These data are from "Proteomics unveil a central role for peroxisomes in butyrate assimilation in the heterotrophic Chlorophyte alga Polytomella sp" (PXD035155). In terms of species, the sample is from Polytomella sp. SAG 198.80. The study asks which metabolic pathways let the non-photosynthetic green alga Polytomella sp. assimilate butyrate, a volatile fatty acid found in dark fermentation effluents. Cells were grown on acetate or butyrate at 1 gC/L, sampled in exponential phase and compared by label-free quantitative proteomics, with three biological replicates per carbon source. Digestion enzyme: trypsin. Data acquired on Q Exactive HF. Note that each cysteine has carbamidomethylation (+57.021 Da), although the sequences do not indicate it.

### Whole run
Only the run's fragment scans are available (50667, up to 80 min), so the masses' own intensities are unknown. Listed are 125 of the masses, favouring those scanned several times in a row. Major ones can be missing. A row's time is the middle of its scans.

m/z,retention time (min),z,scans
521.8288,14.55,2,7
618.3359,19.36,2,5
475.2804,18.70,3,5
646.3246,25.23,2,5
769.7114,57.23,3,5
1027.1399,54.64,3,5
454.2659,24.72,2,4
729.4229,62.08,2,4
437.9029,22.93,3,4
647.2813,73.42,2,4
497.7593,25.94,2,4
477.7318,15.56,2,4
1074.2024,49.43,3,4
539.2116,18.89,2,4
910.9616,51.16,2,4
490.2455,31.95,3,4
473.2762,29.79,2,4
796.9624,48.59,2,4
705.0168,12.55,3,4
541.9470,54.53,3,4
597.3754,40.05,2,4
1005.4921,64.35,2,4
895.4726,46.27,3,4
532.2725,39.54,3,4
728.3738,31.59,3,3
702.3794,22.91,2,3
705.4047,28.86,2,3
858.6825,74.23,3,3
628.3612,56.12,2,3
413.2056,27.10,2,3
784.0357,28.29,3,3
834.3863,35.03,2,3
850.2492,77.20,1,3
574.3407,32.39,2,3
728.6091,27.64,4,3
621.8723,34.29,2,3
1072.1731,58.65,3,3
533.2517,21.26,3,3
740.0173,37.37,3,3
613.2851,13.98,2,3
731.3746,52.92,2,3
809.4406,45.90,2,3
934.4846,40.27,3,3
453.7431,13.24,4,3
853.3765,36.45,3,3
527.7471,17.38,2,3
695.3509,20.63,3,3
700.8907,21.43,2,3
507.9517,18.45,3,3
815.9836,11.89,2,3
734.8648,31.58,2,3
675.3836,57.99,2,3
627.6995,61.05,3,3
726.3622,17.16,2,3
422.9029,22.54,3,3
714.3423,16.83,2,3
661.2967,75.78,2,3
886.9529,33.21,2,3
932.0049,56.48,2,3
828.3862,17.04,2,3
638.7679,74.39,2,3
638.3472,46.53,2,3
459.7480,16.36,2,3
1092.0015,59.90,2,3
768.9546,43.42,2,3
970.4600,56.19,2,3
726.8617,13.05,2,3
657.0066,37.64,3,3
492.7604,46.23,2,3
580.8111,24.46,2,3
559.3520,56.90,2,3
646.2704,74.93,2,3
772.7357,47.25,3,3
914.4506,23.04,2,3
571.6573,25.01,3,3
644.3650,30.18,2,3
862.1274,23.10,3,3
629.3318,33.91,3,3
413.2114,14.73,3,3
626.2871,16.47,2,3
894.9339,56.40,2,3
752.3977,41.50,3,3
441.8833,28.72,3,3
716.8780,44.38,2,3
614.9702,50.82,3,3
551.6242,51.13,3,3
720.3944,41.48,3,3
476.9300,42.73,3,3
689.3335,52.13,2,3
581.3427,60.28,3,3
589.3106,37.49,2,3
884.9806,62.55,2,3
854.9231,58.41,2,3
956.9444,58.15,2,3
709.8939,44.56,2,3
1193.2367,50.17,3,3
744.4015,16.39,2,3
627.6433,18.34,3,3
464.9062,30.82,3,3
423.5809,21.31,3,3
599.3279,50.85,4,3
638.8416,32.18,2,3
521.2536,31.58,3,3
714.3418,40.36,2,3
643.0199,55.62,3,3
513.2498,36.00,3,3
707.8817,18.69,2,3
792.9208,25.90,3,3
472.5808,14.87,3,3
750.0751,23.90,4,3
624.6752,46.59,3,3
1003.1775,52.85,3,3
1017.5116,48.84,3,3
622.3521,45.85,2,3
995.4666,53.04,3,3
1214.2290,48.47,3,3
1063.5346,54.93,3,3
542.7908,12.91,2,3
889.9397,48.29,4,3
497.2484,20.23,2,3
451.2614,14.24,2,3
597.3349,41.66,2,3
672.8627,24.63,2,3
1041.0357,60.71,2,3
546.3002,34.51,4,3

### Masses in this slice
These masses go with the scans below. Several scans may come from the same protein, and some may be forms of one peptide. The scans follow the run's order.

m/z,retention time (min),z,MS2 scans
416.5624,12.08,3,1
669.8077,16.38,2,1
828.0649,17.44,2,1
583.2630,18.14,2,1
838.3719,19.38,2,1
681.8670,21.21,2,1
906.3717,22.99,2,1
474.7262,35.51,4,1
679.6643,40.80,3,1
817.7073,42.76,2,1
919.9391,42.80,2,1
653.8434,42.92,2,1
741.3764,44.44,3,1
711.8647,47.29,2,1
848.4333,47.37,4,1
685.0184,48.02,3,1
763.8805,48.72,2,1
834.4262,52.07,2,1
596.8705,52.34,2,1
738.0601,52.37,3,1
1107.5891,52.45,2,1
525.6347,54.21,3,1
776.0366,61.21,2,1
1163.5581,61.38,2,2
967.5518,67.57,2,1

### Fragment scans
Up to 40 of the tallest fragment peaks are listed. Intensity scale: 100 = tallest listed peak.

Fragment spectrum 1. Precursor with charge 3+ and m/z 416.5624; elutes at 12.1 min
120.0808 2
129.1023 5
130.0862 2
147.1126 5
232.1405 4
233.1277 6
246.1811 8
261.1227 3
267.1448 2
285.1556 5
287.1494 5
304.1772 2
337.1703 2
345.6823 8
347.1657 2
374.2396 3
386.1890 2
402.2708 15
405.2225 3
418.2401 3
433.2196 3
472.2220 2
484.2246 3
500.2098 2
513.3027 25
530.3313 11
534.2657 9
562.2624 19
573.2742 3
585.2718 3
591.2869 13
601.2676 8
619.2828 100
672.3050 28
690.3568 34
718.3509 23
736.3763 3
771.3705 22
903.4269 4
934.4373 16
Labelled peaks:
147.1126,y1 +K
246.1811,y2 +V
402.2708,y4 +GV
530.3313,y5 +Q
304.1772,b2 +FR
433.2196,b3 +E
562.2624,b4 +E
619.2828,b5 +G
718.3509,b6 +V
903.4269,b8 +QG
129.1023,y1-18
130.0862,y1-17
513.3027,y5-17
287.1494,b2-17
601.2676,b5-18
405.2225,a3
534.2657,a4
591.2869,a5
690.3568,a6
285.1556,internal-GVQ
120.0808,immonium F
Peptide call: FREEGVQGVVK
Certainty: almost certain
Protein: isoleucine--tRNA ligase (PPAR00522_LOCUS6755, A0A7S0YDE2, Polytomella parva)

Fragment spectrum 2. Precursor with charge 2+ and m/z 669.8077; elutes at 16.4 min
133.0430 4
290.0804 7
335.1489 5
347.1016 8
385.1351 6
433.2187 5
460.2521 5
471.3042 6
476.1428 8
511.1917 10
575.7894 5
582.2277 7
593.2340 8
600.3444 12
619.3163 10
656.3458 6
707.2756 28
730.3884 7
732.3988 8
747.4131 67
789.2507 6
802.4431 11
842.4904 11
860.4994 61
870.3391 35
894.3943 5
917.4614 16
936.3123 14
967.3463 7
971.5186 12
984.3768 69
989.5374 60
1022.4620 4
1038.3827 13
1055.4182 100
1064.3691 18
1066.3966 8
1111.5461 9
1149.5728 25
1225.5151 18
Labelled peaks:
335.1489,y2 +CR
593.2340,y4 +EE
707.2756,y5 +N
870.3391,y6 +Y
984.3768,y7 +N
1055.4182,y8 +A
1225.5151,y10 +GI
967.3463,y7-17
1038.3827,y8-17
133.0430,immonium C(cam)
Peptide call: LGIANYNEECR
Certainty: almost certain
Protein: isoleucine--tRNA ligase (PPAR00522_LOCUS6755, A0A7S0YDE2, Polytomella parva)

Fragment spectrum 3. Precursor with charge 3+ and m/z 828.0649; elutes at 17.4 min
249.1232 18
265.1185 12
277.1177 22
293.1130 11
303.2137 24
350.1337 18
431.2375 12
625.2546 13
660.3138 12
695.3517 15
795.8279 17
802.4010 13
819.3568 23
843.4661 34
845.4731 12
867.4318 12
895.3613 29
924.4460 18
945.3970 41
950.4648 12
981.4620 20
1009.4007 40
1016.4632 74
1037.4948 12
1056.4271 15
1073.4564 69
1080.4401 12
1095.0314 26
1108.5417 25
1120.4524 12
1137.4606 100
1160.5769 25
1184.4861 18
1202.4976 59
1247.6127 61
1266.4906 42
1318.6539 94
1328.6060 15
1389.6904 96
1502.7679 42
Labelled peaks:
303.2137,y2 +KR
845.4731,y7
1160.5769,y10 +AED
1247.6127,y11 +S
1318.6539,y12 +A
1389.6904,y13 +A
695.3517,y13(2+)
1502.7679,y14 +L
802.4010,y15(2+) +T
924.4460,y17(2+) +DE
981.4620,y18(2+) +N
1095.0314,y21(2+) +GVA
293.1130,b2 +YE
350.1337,b3 +G
265.1185,a2
Peptide call: YEGVANDETLAASAEDKAEVDKR as its M+1 isotope
Certainty: almost certain
Protein: RRM domain-containing protein (PPAR00522_LOCUS6589, A0A7S0YDF2, Polytomella parva)

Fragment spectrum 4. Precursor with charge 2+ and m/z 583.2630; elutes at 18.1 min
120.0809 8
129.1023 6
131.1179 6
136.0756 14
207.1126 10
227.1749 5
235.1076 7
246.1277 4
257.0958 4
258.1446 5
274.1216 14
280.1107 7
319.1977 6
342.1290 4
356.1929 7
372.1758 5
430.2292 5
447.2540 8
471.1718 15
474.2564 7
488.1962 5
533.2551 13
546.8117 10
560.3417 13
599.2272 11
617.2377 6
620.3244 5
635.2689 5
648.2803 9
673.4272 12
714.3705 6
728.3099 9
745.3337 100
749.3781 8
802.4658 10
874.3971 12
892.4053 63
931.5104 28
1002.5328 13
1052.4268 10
Labelled peaks:
533.2551,y4
648.2803,y5 +D
745.3337,y6 +P
892.4053,y7 +F
1052.4268,y8 +C
274.1216,b2 +LC
129.1023,y1-18
258.1446,y2-17
728.3099,y6-17
874.3971,y7-18
246.1277,a2
342.1290,internal-PDE
471.1718,internal-PDEE
599.2272,internal-PDEEQ
120.0809,immonium F
Peptide call: LCFPDEEQK
Certainty: almost certain
Protein: isoleucine--tRNA ligase (PPAR00522_LOCUS6755, A0A7S0YDE2, Polytomella parva)

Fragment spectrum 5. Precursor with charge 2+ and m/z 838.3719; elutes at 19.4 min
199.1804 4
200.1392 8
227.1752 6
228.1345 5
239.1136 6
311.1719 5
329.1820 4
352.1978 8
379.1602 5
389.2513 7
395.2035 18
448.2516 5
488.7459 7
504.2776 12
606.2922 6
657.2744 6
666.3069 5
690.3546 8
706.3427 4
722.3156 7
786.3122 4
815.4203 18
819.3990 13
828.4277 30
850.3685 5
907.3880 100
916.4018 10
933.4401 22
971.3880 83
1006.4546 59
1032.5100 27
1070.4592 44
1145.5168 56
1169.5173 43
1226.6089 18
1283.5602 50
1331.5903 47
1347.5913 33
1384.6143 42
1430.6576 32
Labelled peaks:
395.2035,y3 +GYR
657.2744,y5 +M(ox)D
786.3122,y6 +E
971.3880,y8 +GQ
1070.4592,y9 +V
228.1345,b2 +NL
329.1820,b3 +T
606.2922,b5 +NY
722.3156,y6-64
850.3685,y7-64
907.3880,y8-64
1006.4546,y9-64
1169.5173,y10-64
1283.5602,y11-64
1384.6143,y12-64
311.1719,b3-18
200.1392,a2
379.1602,internal-TNY
Peptide call: NLTNYVGQEM(ox)DGYR
Certainty: almost certain
Protein: isoleucine--tRNA ligase (PPAR00522_LOCUS6755, A0A7S0YDE2, Polytomella parva)

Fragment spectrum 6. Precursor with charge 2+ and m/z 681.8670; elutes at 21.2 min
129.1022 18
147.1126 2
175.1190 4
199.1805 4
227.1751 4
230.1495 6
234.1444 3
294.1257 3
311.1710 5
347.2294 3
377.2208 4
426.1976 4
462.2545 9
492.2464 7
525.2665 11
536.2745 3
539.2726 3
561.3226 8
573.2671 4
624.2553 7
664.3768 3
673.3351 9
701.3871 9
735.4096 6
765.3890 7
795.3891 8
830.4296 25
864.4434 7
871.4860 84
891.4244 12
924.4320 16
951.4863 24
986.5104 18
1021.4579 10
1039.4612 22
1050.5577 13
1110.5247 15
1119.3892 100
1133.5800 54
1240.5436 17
Labelled peaks:
147.1126,y1 +K
234.1444,y2 +S
347.2294,y3 +L
462.2545,y4 +D
561.3226,y5 +V
871.4860,y8 +PNV
986.5104,y9 +D
1133.5800,y10 +F
230.1495,b2 +TK
377.2208,b3 +F
492.2464,b4 +D
129.1022,y1-18
311.1710,internal-PNV
426.1976,internal-DPNV
525.2665,internal-PNVVD
Peptide call: TKFDPNVVDLSK
Certainty: almost certain
Protein: isoleucine--tRNA ligase (PPAR00522_LOCUS6755, A0A7S0YDE2, Polytomella parva)

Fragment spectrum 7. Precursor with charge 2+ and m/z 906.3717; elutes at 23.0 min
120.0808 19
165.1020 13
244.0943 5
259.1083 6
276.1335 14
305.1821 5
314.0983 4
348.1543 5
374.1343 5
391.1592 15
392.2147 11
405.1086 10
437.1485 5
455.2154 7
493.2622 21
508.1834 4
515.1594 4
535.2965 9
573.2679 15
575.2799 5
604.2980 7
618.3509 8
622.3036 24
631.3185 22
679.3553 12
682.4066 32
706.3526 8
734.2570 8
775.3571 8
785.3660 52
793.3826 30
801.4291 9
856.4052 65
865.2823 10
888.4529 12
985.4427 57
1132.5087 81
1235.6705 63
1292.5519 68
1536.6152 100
Labelled peaks:
305.1821,y3 +SAK
392.2147,y4 +S
493.2622,y5 +T
622.3036,y6 +E
785.3660,y7 +Y
856.4052,y8 +A
985.4427,y9 +E
1132.5087,y10 +F
1292.5519,y11 +C
1536.6152,y13 +DE
276.1335,b2 +FQ
391.1592,b3 +D
604.2980,y6-18
259.1083,b2-17
374.1343,b3-17
244.0943,internal-QD
348.1543,internal-FEA
405.1086,internal-DEC
437.1485,internal-ECF
508.1834,internal-CFEA
120.0808,immonium F
Peptide call: FQDECFEAYETSSAK
Certainty: almost certain
Protein: Uncharacterized protein (PPAR00522_LOCUS3723, A0A7S0YBM8, Polytomella parva)

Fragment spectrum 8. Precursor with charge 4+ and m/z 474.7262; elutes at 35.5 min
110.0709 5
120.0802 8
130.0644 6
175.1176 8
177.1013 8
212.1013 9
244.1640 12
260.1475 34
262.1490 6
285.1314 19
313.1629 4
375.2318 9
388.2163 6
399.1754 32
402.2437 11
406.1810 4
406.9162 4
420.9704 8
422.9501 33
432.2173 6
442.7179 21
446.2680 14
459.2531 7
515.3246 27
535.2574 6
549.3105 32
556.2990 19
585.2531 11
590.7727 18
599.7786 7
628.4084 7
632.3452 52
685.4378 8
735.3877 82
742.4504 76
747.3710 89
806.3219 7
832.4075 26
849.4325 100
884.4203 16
Labelled peaks:
175.1176,y1 +R
262.1490,y2 +S
375.2318,y3 +I
446.2680,y4 +A
632.3452,y5 +W
747.3710,y6 +D
442.7179,y7(2+) +H
535.2574,y9(2+) +NA
599.7786,y10(2+) +E
285.1314,b2 +FH
399.1754,b3 +N
585.2531,b4 +W
590.7727,y10-18(2+)
110.0709,immonium H
120.0802,immonium F
Peptide call: FHNWLENAHDWAISR
Certainty: almost certain
Protein: isoleucine--tRNA ligase (PPAR00522_LOCUS6755, A0A7S0YDE2, Polytomella parva)

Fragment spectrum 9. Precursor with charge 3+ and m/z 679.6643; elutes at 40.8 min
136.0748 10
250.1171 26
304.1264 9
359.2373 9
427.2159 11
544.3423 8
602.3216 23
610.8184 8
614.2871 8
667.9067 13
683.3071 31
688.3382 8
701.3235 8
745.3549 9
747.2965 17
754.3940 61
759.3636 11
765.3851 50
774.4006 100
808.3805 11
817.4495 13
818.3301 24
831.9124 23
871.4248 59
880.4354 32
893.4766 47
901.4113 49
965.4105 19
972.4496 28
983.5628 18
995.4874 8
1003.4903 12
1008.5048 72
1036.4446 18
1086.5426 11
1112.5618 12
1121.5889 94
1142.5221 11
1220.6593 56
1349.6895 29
Labelled peaks:
359.2373,y3 +ALR
602.3216,y6 +GAD
765.3851,y7 +Y
893.4766,y8 +K
1008.5048,y9 +D
1121.5889,y10 +I
1220.6593,y11 +V
1349.6895,y12 +E
774.4006,y14(2+) +PT
831.9124,y15(2+) +D
880.4354,y16(2+) +P
871.4248,y16-18(2+)
250.1171,a2
427.2159,internal-PTEV
136.0748,immonium Y
Peptide call: NYPDPTEVIDKYGADALR
Certainty: almost certain
Protein: isoleucine--tRNA ligase (PPAR00522_LOCUS6755, A0A7S0YDE2, Polytomella parva)

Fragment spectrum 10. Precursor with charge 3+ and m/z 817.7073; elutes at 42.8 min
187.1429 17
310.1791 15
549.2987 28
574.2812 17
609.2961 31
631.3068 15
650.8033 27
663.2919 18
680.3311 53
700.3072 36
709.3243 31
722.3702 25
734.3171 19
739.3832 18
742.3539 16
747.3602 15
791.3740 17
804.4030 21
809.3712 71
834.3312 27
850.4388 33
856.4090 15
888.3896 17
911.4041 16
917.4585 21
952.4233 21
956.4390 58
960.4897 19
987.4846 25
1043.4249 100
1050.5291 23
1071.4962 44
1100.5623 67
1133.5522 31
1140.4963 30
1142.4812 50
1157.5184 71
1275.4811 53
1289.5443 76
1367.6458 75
Labelled peaks:
310.1791,y2 +YK
609.2961,y5 +GQN
680.3311,y6 +A
809.3712,y7 +E
956.4390,y8 +F
1157.5184,y10 +SN
1367.6458,y12 +PL
1140.4963,y10-17
Peptide call: VMPFSTACSTPLSNFEAGQNYK as its M+2 isotope
Certainty: highly likely
Protein: isoleucine--tRNA ligase (PPAR00522_LOCUS6755, A0A7S0YDE2, Polytomella parva)

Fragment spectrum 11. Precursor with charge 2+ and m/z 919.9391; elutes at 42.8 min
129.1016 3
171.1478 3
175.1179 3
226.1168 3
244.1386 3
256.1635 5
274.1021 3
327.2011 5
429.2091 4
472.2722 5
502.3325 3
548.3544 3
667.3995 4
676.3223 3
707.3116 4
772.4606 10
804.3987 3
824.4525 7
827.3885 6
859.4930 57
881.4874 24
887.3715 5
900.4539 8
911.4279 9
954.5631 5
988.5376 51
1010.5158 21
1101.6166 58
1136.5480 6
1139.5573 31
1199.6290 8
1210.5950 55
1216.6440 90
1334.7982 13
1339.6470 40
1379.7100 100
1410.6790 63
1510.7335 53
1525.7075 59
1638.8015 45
Labelled peaks:
175.1179,y1 +R
548.3544,y4 +ILF
824.4525,y6 +FE
881.4874,y7 +G
1010.5158,y8 +E
1139.5573,y9 +E
1210.5950,y10 +A
1339.6470,y11 +E
1410.6790,y12 +A
1525.7075,y13 +D
827.3885,y14(2+) +K
429.2091,b4
911.4279,precursor-17(2+)
Peptide call: ANKDAEAEEGFEILFR
Certainty: almost certain
Protein: isoleucine--tRNA ligase (PPAR00522_LOCUS6755, A0A7S0YDE2, Polytomella parva)

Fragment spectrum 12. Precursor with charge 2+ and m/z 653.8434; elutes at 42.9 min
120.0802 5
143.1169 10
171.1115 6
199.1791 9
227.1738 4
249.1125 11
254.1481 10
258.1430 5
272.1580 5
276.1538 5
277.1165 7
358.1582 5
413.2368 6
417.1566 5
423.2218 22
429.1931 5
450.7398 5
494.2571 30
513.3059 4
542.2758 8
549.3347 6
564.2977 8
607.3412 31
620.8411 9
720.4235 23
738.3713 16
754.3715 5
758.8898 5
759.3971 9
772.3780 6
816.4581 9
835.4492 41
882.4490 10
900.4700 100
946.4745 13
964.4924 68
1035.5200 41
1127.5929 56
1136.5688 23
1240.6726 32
Labelled peaks:
276.1538,y2 +EK
423.2218,y3 +F
494.2571,y4 +A
607.3412,y5 +L
720.4235,y6 +I
835.4492,y7 +D
964.4924,y8 +E
1035.5200,y9 +A
1136.5688,y10 +T
171.1115,b2 +GL
272.1580,b3 +T
258.1430,y2-18
946.4745,y8-18
254.1481,b3-18
143.1169,a2
199.1791,internal-IL-28
227.1738,internal-IL
277.1165,internal-FE
358.1582,internal-EDI
413.2368,internal-DILA
417.1566,internal-TAED
429.1931,internal-AEDI
120.0802,immonium F
Peptide call: GLTAEDILAFEK
Certainty: almost certain
Protein: isoleucine--tRNA ligase (PPAR00522_LOCUS6755, A0A7S0YDE2, Polytomella parva)

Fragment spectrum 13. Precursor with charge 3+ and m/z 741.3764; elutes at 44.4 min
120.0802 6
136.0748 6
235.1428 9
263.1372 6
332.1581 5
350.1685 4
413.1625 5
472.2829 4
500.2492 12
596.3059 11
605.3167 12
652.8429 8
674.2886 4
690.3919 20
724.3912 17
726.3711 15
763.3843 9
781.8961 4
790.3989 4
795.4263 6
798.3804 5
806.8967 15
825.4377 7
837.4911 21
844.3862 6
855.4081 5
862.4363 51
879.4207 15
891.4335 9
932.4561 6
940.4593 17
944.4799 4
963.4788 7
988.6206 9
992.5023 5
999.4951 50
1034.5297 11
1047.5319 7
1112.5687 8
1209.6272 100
Labelled peaks:
472.2829,y4
690.3919,y6 +AF
862.4363,y8 +GD
999.4951,y9 +H
500.2492,y9(2+)
1112.5687,y10 +I
1209.6272,y11 +P
605.3167,y11(2+)
763.3843,y14(2+) +TTN
806.8967,y15(2+) +S
263.1372,b2 +VY
350.1685,b3 +S
596.3059,y11-18(2+)
798.3804,y15-17(2+)
332.1581,b3-18
235.1428,a2
120.0802,immonium F
136.0748,immonium Y
Peptide call: VYSLFSTTNPIHGDAFPSIR
Certainty: almost certain
Protein: Sphingosine-1-phosphate lyase (PPAR00522_LOCUS6480, A0A7S0UW37, Polytomella parva)

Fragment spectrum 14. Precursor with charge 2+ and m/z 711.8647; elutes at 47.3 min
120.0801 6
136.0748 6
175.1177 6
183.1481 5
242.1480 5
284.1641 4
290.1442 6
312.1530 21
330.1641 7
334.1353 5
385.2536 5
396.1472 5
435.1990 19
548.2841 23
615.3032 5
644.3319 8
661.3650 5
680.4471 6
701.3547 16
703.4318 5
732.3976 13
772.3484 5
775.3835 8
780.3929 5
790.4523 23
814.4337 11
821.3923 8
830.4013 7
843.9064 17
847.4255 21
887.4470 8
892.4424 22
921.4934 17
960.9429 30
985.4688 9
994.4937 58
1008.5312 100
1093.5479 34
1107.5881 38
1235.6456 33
Labelled peaks:
435.1990,y3 +CQK
548.2841,y4 +L
661.3650,y5 +I
732.3976,y6 +A
847.4255,y7 +D
994.4937,y8 +F
1093.5479,y9 +V
330.1641,b3 +DTI
644.3319,y5-17
830.4013,y7-17
312.1530,b3-18
334.1353,internal-FDA
120.0801,immonium F
Peptide call: DTIVFDAILCQK
Certainty: almost certain
Protein: isoleucine--tRNA ligase (PPAR00522_LOCUS6755, A0A7S0YDE2, Polytomella parva)

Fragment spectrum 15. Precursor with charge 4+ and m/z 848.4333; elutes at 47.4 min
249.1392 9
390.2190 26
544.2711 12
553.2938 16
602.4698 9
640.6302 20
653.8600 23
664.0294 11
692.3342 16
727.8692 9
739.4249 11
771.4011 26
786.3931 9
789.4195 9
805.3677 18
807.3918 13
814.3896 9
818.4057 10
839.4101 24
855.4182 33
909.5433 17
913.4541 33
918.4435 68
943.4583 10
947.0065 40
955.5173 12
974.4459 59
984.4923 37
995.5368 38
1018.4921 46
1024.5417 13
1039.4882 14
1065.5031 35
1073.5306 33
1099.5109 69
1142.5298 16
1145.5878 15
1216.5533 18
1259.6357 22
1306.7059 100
Labelled peaks:
909.5433,y9
1306.7059,y12 +PHY
653.8600,y12(2+)
947.0065,y18(2+)
995.5368,y19(2+) +P
664.0294,y19(3+)
805.3677,b7
918.4435,b8 +I
1065.5031,b9 +F
Peptide call: TEGKPEYIFYDGPPFATGLPHYGHILAGTLK as its M+1 isotope
Certainty: about even
Protein: isoleucine--tRNA ligase (PPAR00522_LOCUS6755, A0A7S0YDE2, Polytomella parva), if the peptide is right

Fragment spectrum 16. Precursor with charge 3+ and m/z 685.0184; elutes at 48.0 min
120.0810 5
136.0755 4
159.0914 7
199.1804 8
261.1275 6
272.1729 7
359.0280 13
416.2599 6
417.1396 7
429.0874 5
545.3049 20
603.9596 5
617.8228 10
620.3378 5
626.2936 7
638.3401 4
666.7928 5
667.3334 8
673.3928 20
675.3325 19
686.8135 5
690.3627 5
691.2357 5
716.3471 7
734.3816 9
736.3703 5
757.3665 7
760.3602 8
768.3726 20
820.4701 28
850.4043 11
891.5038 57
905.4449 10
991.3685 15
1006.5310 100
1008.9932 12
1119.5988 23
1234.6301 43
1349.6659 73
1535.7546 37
Labelled peaks:
416.2599,y3 +QLR
545.3049,y4 +E
673.3928,y5 +K
820.4701,y6 +F
891.5038,y7 +A
1006.5310,y8 +D
1119.5988,y9 +I
1234.6301,y10 +D
617.8228,y10(2+)
1349.6659,y11 +D
675.3325,y11(2+)
1535.7546,y12 +W
768.3726,y12(2+)
199.1804,a2
417.1396,internal-WDD
120.0810,immonium F
136.0755,immonium Y
159.0914,immonium W
Peptide call: ILQYWDDIDAFKEQLR
Certainty: almost certain
Protein: isoleucine--tRNA ligase (PPAR00522_LOCUS6755, A0A7S0YDE2, Polytomella parva)

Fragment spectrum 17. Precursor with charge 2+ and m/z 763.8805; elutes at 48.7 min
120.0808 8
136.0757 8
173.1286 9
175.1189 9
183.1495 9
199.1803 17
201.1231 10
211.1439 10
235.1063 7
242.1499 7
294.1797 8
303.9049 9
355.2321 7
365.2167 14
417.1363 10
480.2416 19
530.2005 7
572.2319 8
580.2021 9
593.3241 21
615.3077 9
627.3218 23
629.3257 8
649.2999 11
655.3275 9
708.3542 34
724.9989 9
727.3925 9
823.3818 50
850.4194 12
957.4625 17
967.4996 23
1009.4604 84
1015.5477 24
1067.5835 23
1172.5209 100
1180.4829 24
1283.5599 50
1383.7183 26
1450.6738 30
Compared with scan 16, the neutral mass is about 526.29 Da lighter. Shifted by that mass: that scan's y6 to 294.1797 (y2 here), y7 to 365.2167 (y3 here), y8 to 480.2416 (y4 here), y9 to 593.3241 (y5 here), y10 to 708.3542 (y6 here).
Labelled peaks:
294.1797,y2 +FK
365.2167,y3 +A
480.2416,y4 +D
593.3241,y5 +I
708.3542,y6 +D
823.3818,y7 +D
1009.4604,y8 +W
1172.5209,y9 +Y
355.2321,b3 +ILQ
1283.5599,y10-17
199.1803,a2
242.1499,internal-LQ
417.1363,internal-WDD
580.2021,internal-YWDD
120.0808,immonium F
136.0757,immonium Y
Peptide call: ILQYWDDIDAFK
Certainty: almost certain
Protein: isoleucine--tRNA ligase (PPAR00522_LOCUS6755, A0A7S0YDE2, Polytomella parva)

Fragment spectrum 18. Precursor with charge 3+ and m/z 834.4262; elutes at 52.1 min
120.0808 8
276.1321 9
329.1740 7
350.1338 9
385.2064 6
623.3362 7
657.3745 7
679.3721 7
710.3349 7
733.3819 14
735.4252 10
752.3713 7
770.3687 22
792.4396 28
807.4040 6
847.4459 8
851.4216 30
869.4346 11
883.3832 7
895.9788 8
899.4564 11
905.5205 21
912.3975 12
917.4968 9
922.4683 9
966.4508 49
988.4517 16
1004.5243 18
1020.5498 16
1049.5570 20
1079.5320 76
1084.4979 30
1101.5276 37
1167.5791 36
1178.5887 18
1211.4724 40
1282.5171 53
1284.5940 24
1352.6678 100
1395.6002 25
Labelled peaks:
735.4252,y7
792.4396,y8 +G
905.5205,y9 +L
1020.5498,y10 +D
1352.6678,y13 +SNM
733.3819,y14(2+) +I
350.1338,b3 +SDF
120.0808,immonium F
Peptide call: SDFVLVSADTISNMDLGPALAAHR as its M+1 isotope
Certainty: highly likely
Protein: Nucleotidyl transferase domain-containing protein (PPAR00522_LOCUS9898, A0A7S0UW06, Polytomella parva)

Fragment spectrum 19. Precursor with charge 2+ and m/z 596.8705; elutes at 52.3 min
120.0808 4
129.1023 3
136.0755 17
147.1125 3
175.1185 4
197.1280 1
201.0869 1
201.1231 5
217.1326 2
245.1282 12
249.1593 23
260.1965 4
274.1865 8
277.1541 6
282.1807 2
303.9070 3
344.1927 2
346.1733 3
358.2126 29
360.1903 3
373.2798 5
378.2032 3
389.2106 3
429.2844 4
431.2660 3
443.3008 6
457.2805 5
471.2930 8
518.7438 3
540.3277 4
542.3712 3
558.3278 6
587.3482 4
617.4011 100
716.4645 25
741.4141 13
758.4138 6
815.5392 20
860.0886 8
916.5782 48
Labelled peaks:
147.1125,y1 +K
260.1965,y2 +I
373.2798,y3 +L
617.4011,y5 +PF
716.4645,y6 +V
815.5392,y7 +V
916.5782,y8 +T
540.3277,y9(2+) +Y
277.1541,b2 +LY
378.2032,b3 +T
129.1023,y1-18
360.1903,b3-18
558.3278,b5-18
249.1593,a2
197.1280,internal-VP
201.1231,internal-TV
217.1326,internal-PF-28
245.1282,internal-PF
358.2126,internal-PFL
457.2805,internal-VPFL
471.2930,internal-PFLI
120.0808,immonium F
136.0755,immonium Y
Peptide call: LYTVVPFLIK
Certainty: almost certain
Protein: isoleucine--tRNA ligase (PPAR00522_LOCUS6755, A0A7S0YDE2, Polytomella parva)

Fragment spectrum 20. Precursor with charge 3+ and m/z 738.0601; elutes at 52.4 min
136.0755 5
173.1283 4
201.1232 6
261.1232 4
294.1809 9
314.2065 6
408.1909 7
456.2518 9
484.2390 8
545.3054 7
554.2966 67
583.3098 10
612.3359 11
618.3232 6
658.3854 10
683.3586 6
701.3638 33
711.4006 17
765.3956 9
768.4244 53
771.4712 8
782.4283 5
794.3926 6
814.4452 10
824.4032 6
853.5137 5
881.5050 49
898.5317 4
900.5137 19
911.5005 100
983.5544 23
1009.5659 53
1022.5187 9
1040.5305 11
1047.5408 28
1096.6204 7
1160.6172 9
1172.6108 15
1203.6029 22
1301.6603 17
Labelled peaks:
294.1809,y2 +FK
554.2966,y4 +PY
701.3638,y5 +F
814.4452,y6 +L
911.5005,y7 +P
456.2518,y7(2+)
1040.5305,y8 +E
1203.6029,y9 +Y
612.3359,b6
711.4006,b7 +V
768.4244,b8 +G
881.5050,b9 +L
1009.5659,b10 +Q
1172.6108,b11 +Y
1301.6603,b12 +E
1022.5187,y8-18
853.5137,a9
261.1232,internal-PY
408.1909,internal-FPY
484.2390,internal-PGSEL
583.3098,internal-PGSELV
618.3232,internal-PLFPY
765.3956,internal-PLFPYF
136.0755,immonium Y
Peptide call: KPGSELVGLQYEPLFPYFK
Certainty: almost certain
Protein: isoleucine--tRNA ligase (PPAR00522_LOCUS6755, A0A7S0YDE2, Polytomella parva)

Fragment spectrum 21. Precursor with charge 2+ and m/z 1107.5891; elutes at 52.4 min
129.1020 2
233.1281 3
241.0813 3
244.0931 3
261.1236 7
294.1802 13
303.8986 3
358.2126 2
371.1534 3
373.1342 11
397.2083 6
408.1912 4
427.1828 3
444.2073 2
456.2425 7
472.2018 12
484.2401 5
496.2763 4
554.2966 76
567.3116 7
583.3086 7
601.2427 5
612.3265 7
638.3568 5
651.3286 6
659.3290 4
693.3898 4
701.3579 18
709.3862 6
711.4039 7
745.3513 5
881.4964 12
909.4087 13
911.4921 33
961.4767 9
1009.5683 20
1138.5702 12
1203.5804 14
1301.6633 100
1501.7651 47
Labelled peaks:
294.1802,y2 +FK
554.2966,y4 +PY
701.3579,y5 +F
911.4921,y7 +PL
1203.5804,y9 +YE
1501.7651,y12 +GLQ
612.3265,b6
711.4039,b7 +V
881.4964,b9 +GL
1009.5683,b10 +Q
1301.6633,b12 +YE
651.3286,b12(2+)
129.1020,y1-18
693.3898,b7-18
496.2763,b10-18(2+)
233.1281,internal-PY-28
261.1236,internal-PY
358.2126,internal-PLF
371.1534,internal-PGSE
408.1912,internal-FPY
484.2401,internal-PGSEL
Peptide call: KPGSELVGLQYEPLFPYFK as its M+2 isotope
Certainty: highly likely
Protein: isoleucine--tRNA ligase (PPAR00522_LOCUS6755, A0A7S0YDE2, Polytomella parva)

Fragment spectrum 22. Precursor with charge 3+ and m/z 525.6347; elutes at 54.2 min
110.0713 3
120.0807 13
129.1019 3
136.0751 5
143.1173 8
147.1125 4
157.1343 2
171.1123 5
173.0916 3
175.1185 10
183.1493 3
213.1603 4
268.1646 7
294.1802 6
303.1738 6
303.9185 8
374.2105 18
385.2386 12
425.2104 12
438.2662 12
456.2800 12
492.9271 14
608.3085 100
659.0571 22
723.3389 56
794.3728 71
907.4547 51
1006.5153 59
Labelled peaks:
175.1185,y1 +R
303.1738,y2 +Q
374.2105,y3 +A
608.3085,y5 +SF
723.3389,y6 +D
794.3728,y7 +A
907.4547,y8 +L
1006.5153,y9 +V
171.1123,b2 +AV
385.2386,b4 +LT
456.2800,b5 +A
438.2662,b5-18
143.1173,a2
173.0916,internal-TA
120.0807,immonium F
Peptide call: AVLTAIVLADSFAQR
Certainty: almost certain
Protein: Nucleotidyl transferase domain-containing protein (PPAR00522_LOCUS9898, A0A7S0UW06, Polytomella parva)

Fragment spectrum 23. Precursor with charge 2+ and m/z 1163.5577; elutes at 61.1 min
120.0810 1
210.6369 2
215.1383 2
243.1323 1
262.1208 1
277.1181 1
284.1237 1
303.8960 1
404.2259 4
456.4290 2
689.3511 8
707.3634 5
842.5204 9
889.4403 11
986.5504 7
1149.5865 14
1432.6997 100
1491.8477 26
Labelled peaks:
404.2259,y3 +QTR
689.3511,y6 +GLD
889.4403,y8 +AE
1149.5865,y10 +FI
1432.6997,y13 +PAD
243.1323,b2 +EL
215.1383,a2
277.1181,internal-FE
284.1237,internal-PAD
120.0810,immonium F
Peptide call: ELFENNFPADFIAEGLDQTR
Certainty: highly likely
Protein: isoleucine--tRNA ligase (PPAR00522_LOCUS6755, A0A7S0YDE2, Polytomella parva)

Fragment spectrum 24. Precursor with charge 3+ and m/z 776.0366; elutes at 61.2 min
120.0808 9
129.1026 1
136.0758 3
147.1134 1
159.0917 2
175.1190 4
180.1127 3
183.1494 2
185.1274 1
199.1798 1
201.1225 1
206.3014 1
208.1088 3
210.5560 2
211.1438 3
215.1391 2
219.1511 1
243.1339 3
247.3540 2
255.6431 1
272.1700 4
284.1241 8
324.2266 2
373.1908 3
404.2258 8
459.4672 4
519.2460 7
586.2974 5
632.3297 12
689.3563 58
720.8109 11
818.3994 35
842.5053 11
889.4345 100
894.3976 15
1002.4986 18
The same neutral mass as scan 23, at another charge and at about the same time. Shared peaks include that scan's b2, y3, y6 and y8.
Labelled peaks:
175.1190,y1 +R
404.2258,y3 +QT
632.3297,y5 +LD
689.3563,y6 +G
818.3994,y7 +E
889.4345,y8 +A
243.1339,b2 +EL
519.2460,b4 +FE
894.3976,b7 +NNF
215.1391,a2
185.1274,internal-IA
284.1241,internal-PAD
120.0808,immonium F
Peptide call: ELFENNFPADFIAEGLDQTR
Certainty: highly likely
Protein: isoleucine--tRNA ligase (PPAR00522_LOCUS6755, A0A7S0YDE2, Polytomella parva)

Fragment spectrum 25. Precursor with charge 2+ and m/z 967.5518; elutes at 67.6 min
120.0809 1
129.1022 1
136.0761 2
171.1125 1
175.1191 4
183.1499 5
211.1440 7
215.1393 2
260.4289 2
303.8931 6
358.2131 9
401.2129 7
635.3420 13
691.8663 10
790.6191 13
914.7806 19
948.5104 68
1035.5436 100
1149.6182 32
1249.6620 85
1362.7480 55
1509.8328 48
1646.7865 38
Labelled peaks:
175.1191,y1 +R
948.5104,y8
1035.5436,y9 +S
1249.6620,y11 +TL
1362.7480,y12 +L
1509.8328,y13 +F
215.1393,b2 +LT
358.2131,y3-17
183.1499,internal-PL-28
211.1440,internal-PL
120.0809,immonium F
Peptide call: LTPLFLTLSPFLSELSR
Certainty: highly likely
Protein: Sphingosine-1-phosphate lyase (PPAR00522_LOCUS6480, A0A7S0UW37, Polytomella parva)

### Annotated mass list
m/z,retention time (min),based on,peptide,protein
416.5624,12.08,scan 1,FREEGVQGVVK,isoleucine--tRNA ligase (A0A7S0YDE2)
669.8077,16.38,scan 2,LGIANYNEECR,isoleucine--tRNA ligase (A0A7S0YDE2)
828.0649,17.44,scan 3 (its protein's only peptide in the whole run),YEGVANDETLAASAEDKAEVDKR as its M+1 isotope,RRM domain-containing protein (A0A7S0YDF2) (rests on one peptide)
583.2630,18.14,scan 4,LCFPDEEQK,isoleucine--tRNA ligase (A0A7S0YDE2)
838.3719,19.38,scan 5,NLTNYVGQEM(ox)DGYR,isoleucine--tRNA ligase (A0A7S0YDE2)
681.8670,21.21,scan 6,TKFDPNVVDLSK,isoleucine--tRNA ligase (A0A7S0YDE2)
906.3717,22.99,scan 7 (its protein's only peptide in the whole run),FQDECFEAYETSSAK,Uncharacterized protein (A0A7S0YBM8) (rests on one peptide)
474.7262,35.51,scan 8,FHNWLENAHDWAISR,isoleucine--tRNA ligase (A0A7S0YDE2)
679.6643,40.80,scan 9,NYPDPTEVIDKYGADALR,isoleucine--tRNA ligase (A0A7S0YDE2)
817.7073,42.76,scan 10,VMPFSTACSTPLSNFEAGQNYK as its M+2 isotope,isoleucine--tRNA ligase (A0A7S0YDE2)
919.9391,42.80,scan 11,ANKDAEAEEGFEILFR,isoleucine--tRNA ligase (A0A7S0YDE2)
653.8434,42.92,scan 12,GLTAEDILAFEK,isoleucine--tRNA ligase (A0A7S0YDE2)
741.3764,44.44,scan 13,VYSLFSTTNPIHGDAFPSIR,Sphingosine-1-phosphate lyase (A0A7S0UW37)
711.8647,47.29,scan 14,DTIVFDAILCQK,isoleucine--tRNA ligase (A0A7S0YDE2)
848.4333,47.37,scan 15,TEGKPEYIFYDGPPFATGLPHYGHILAGTLK as its M+1 isotope (uncertain),"isoleucine--tRNA ligase (A0A7S0YDE2), if the peptide is right"
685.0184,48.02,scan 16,ILQYWDDIDAFKEQLR,isoleucine--tRNA ligase (A0A7S0YDE2)
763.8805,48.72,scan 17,ILQYWDDIDAFK,isoleucine--tRNA ligase (A0A7S0YDE2)
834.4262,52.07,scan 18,SDFVLVSADTISNMDLGPALAAHR as its M+1 isotope,Nucleotidyl transferase domain-containing protein (A0A7S0UW06)
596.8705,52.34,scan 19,LYTVVPFLIK,isoleucine--tRNA ligase (A0A7S0YDE2)
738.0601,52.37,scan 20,KPGSELVGLQYEPLFPYFK,isoleucine--tRNA ligase (A0A7S0YDE2)
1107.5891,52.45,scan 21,KPGSELVGLQYEPLFPYFK as its M+2 isotope,isoleucine--tRNA ligase (A0A7S0YDE2)
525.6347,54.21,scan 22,AVLTAIVLADSFAQR,Nucleotidyl transferase domain-containing protein (A0A7S0UW06)
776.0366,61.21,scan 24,ELFENNFPADFIAEGLDQTR,isoleucine--tRNA ligase (A0A7S0YDE2)
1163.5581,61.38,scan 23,ELFENNFPADFIAEGLDQTR,isoleucine--tRNA ligase (A0A7S0YDE2)
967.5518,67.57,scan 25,LTPLFLTLSPFLSELSR,Sphingosine-1-phosphate lyase (A0A7S0UW37)

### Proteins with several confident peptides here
- Scans 1, 2, 4, 5, 6, 8, 9, 10, 11, 12, 14, 16, 17, 19, 20, 21, 23 and 24: 16 peptides of isoleucine--tRNA ligase (PPAR00522_LOCUS6755, A0A7S0YDE2, Polytomella parva). These scans cover residues 102-126, 204-214, 271-292, 376-410, 556-570, 657-676, 718-735, 751-761, 787-798, 813-836, 1055-1066 and 1211-1222 of its 1223 residues. Scan 15 may belong here too.
- Scans 13 and 25: 2 peptides of Sphingosine-1-phosphate lyase (PPAR00522_LOCUS6480, A0A7S0UW37, Polytomella parva). These scans cover residues 34-50 and 190-209 of its 284 residues.
- Scans 18 and 22: 2 peptides of Nucleotidyl transferase domain-containing protein (PPAR00522_LOCUS9898, A0A7S0UW06, Polytomella parva). These scans cover residues 16-30 and 120-143 of its 464 residues.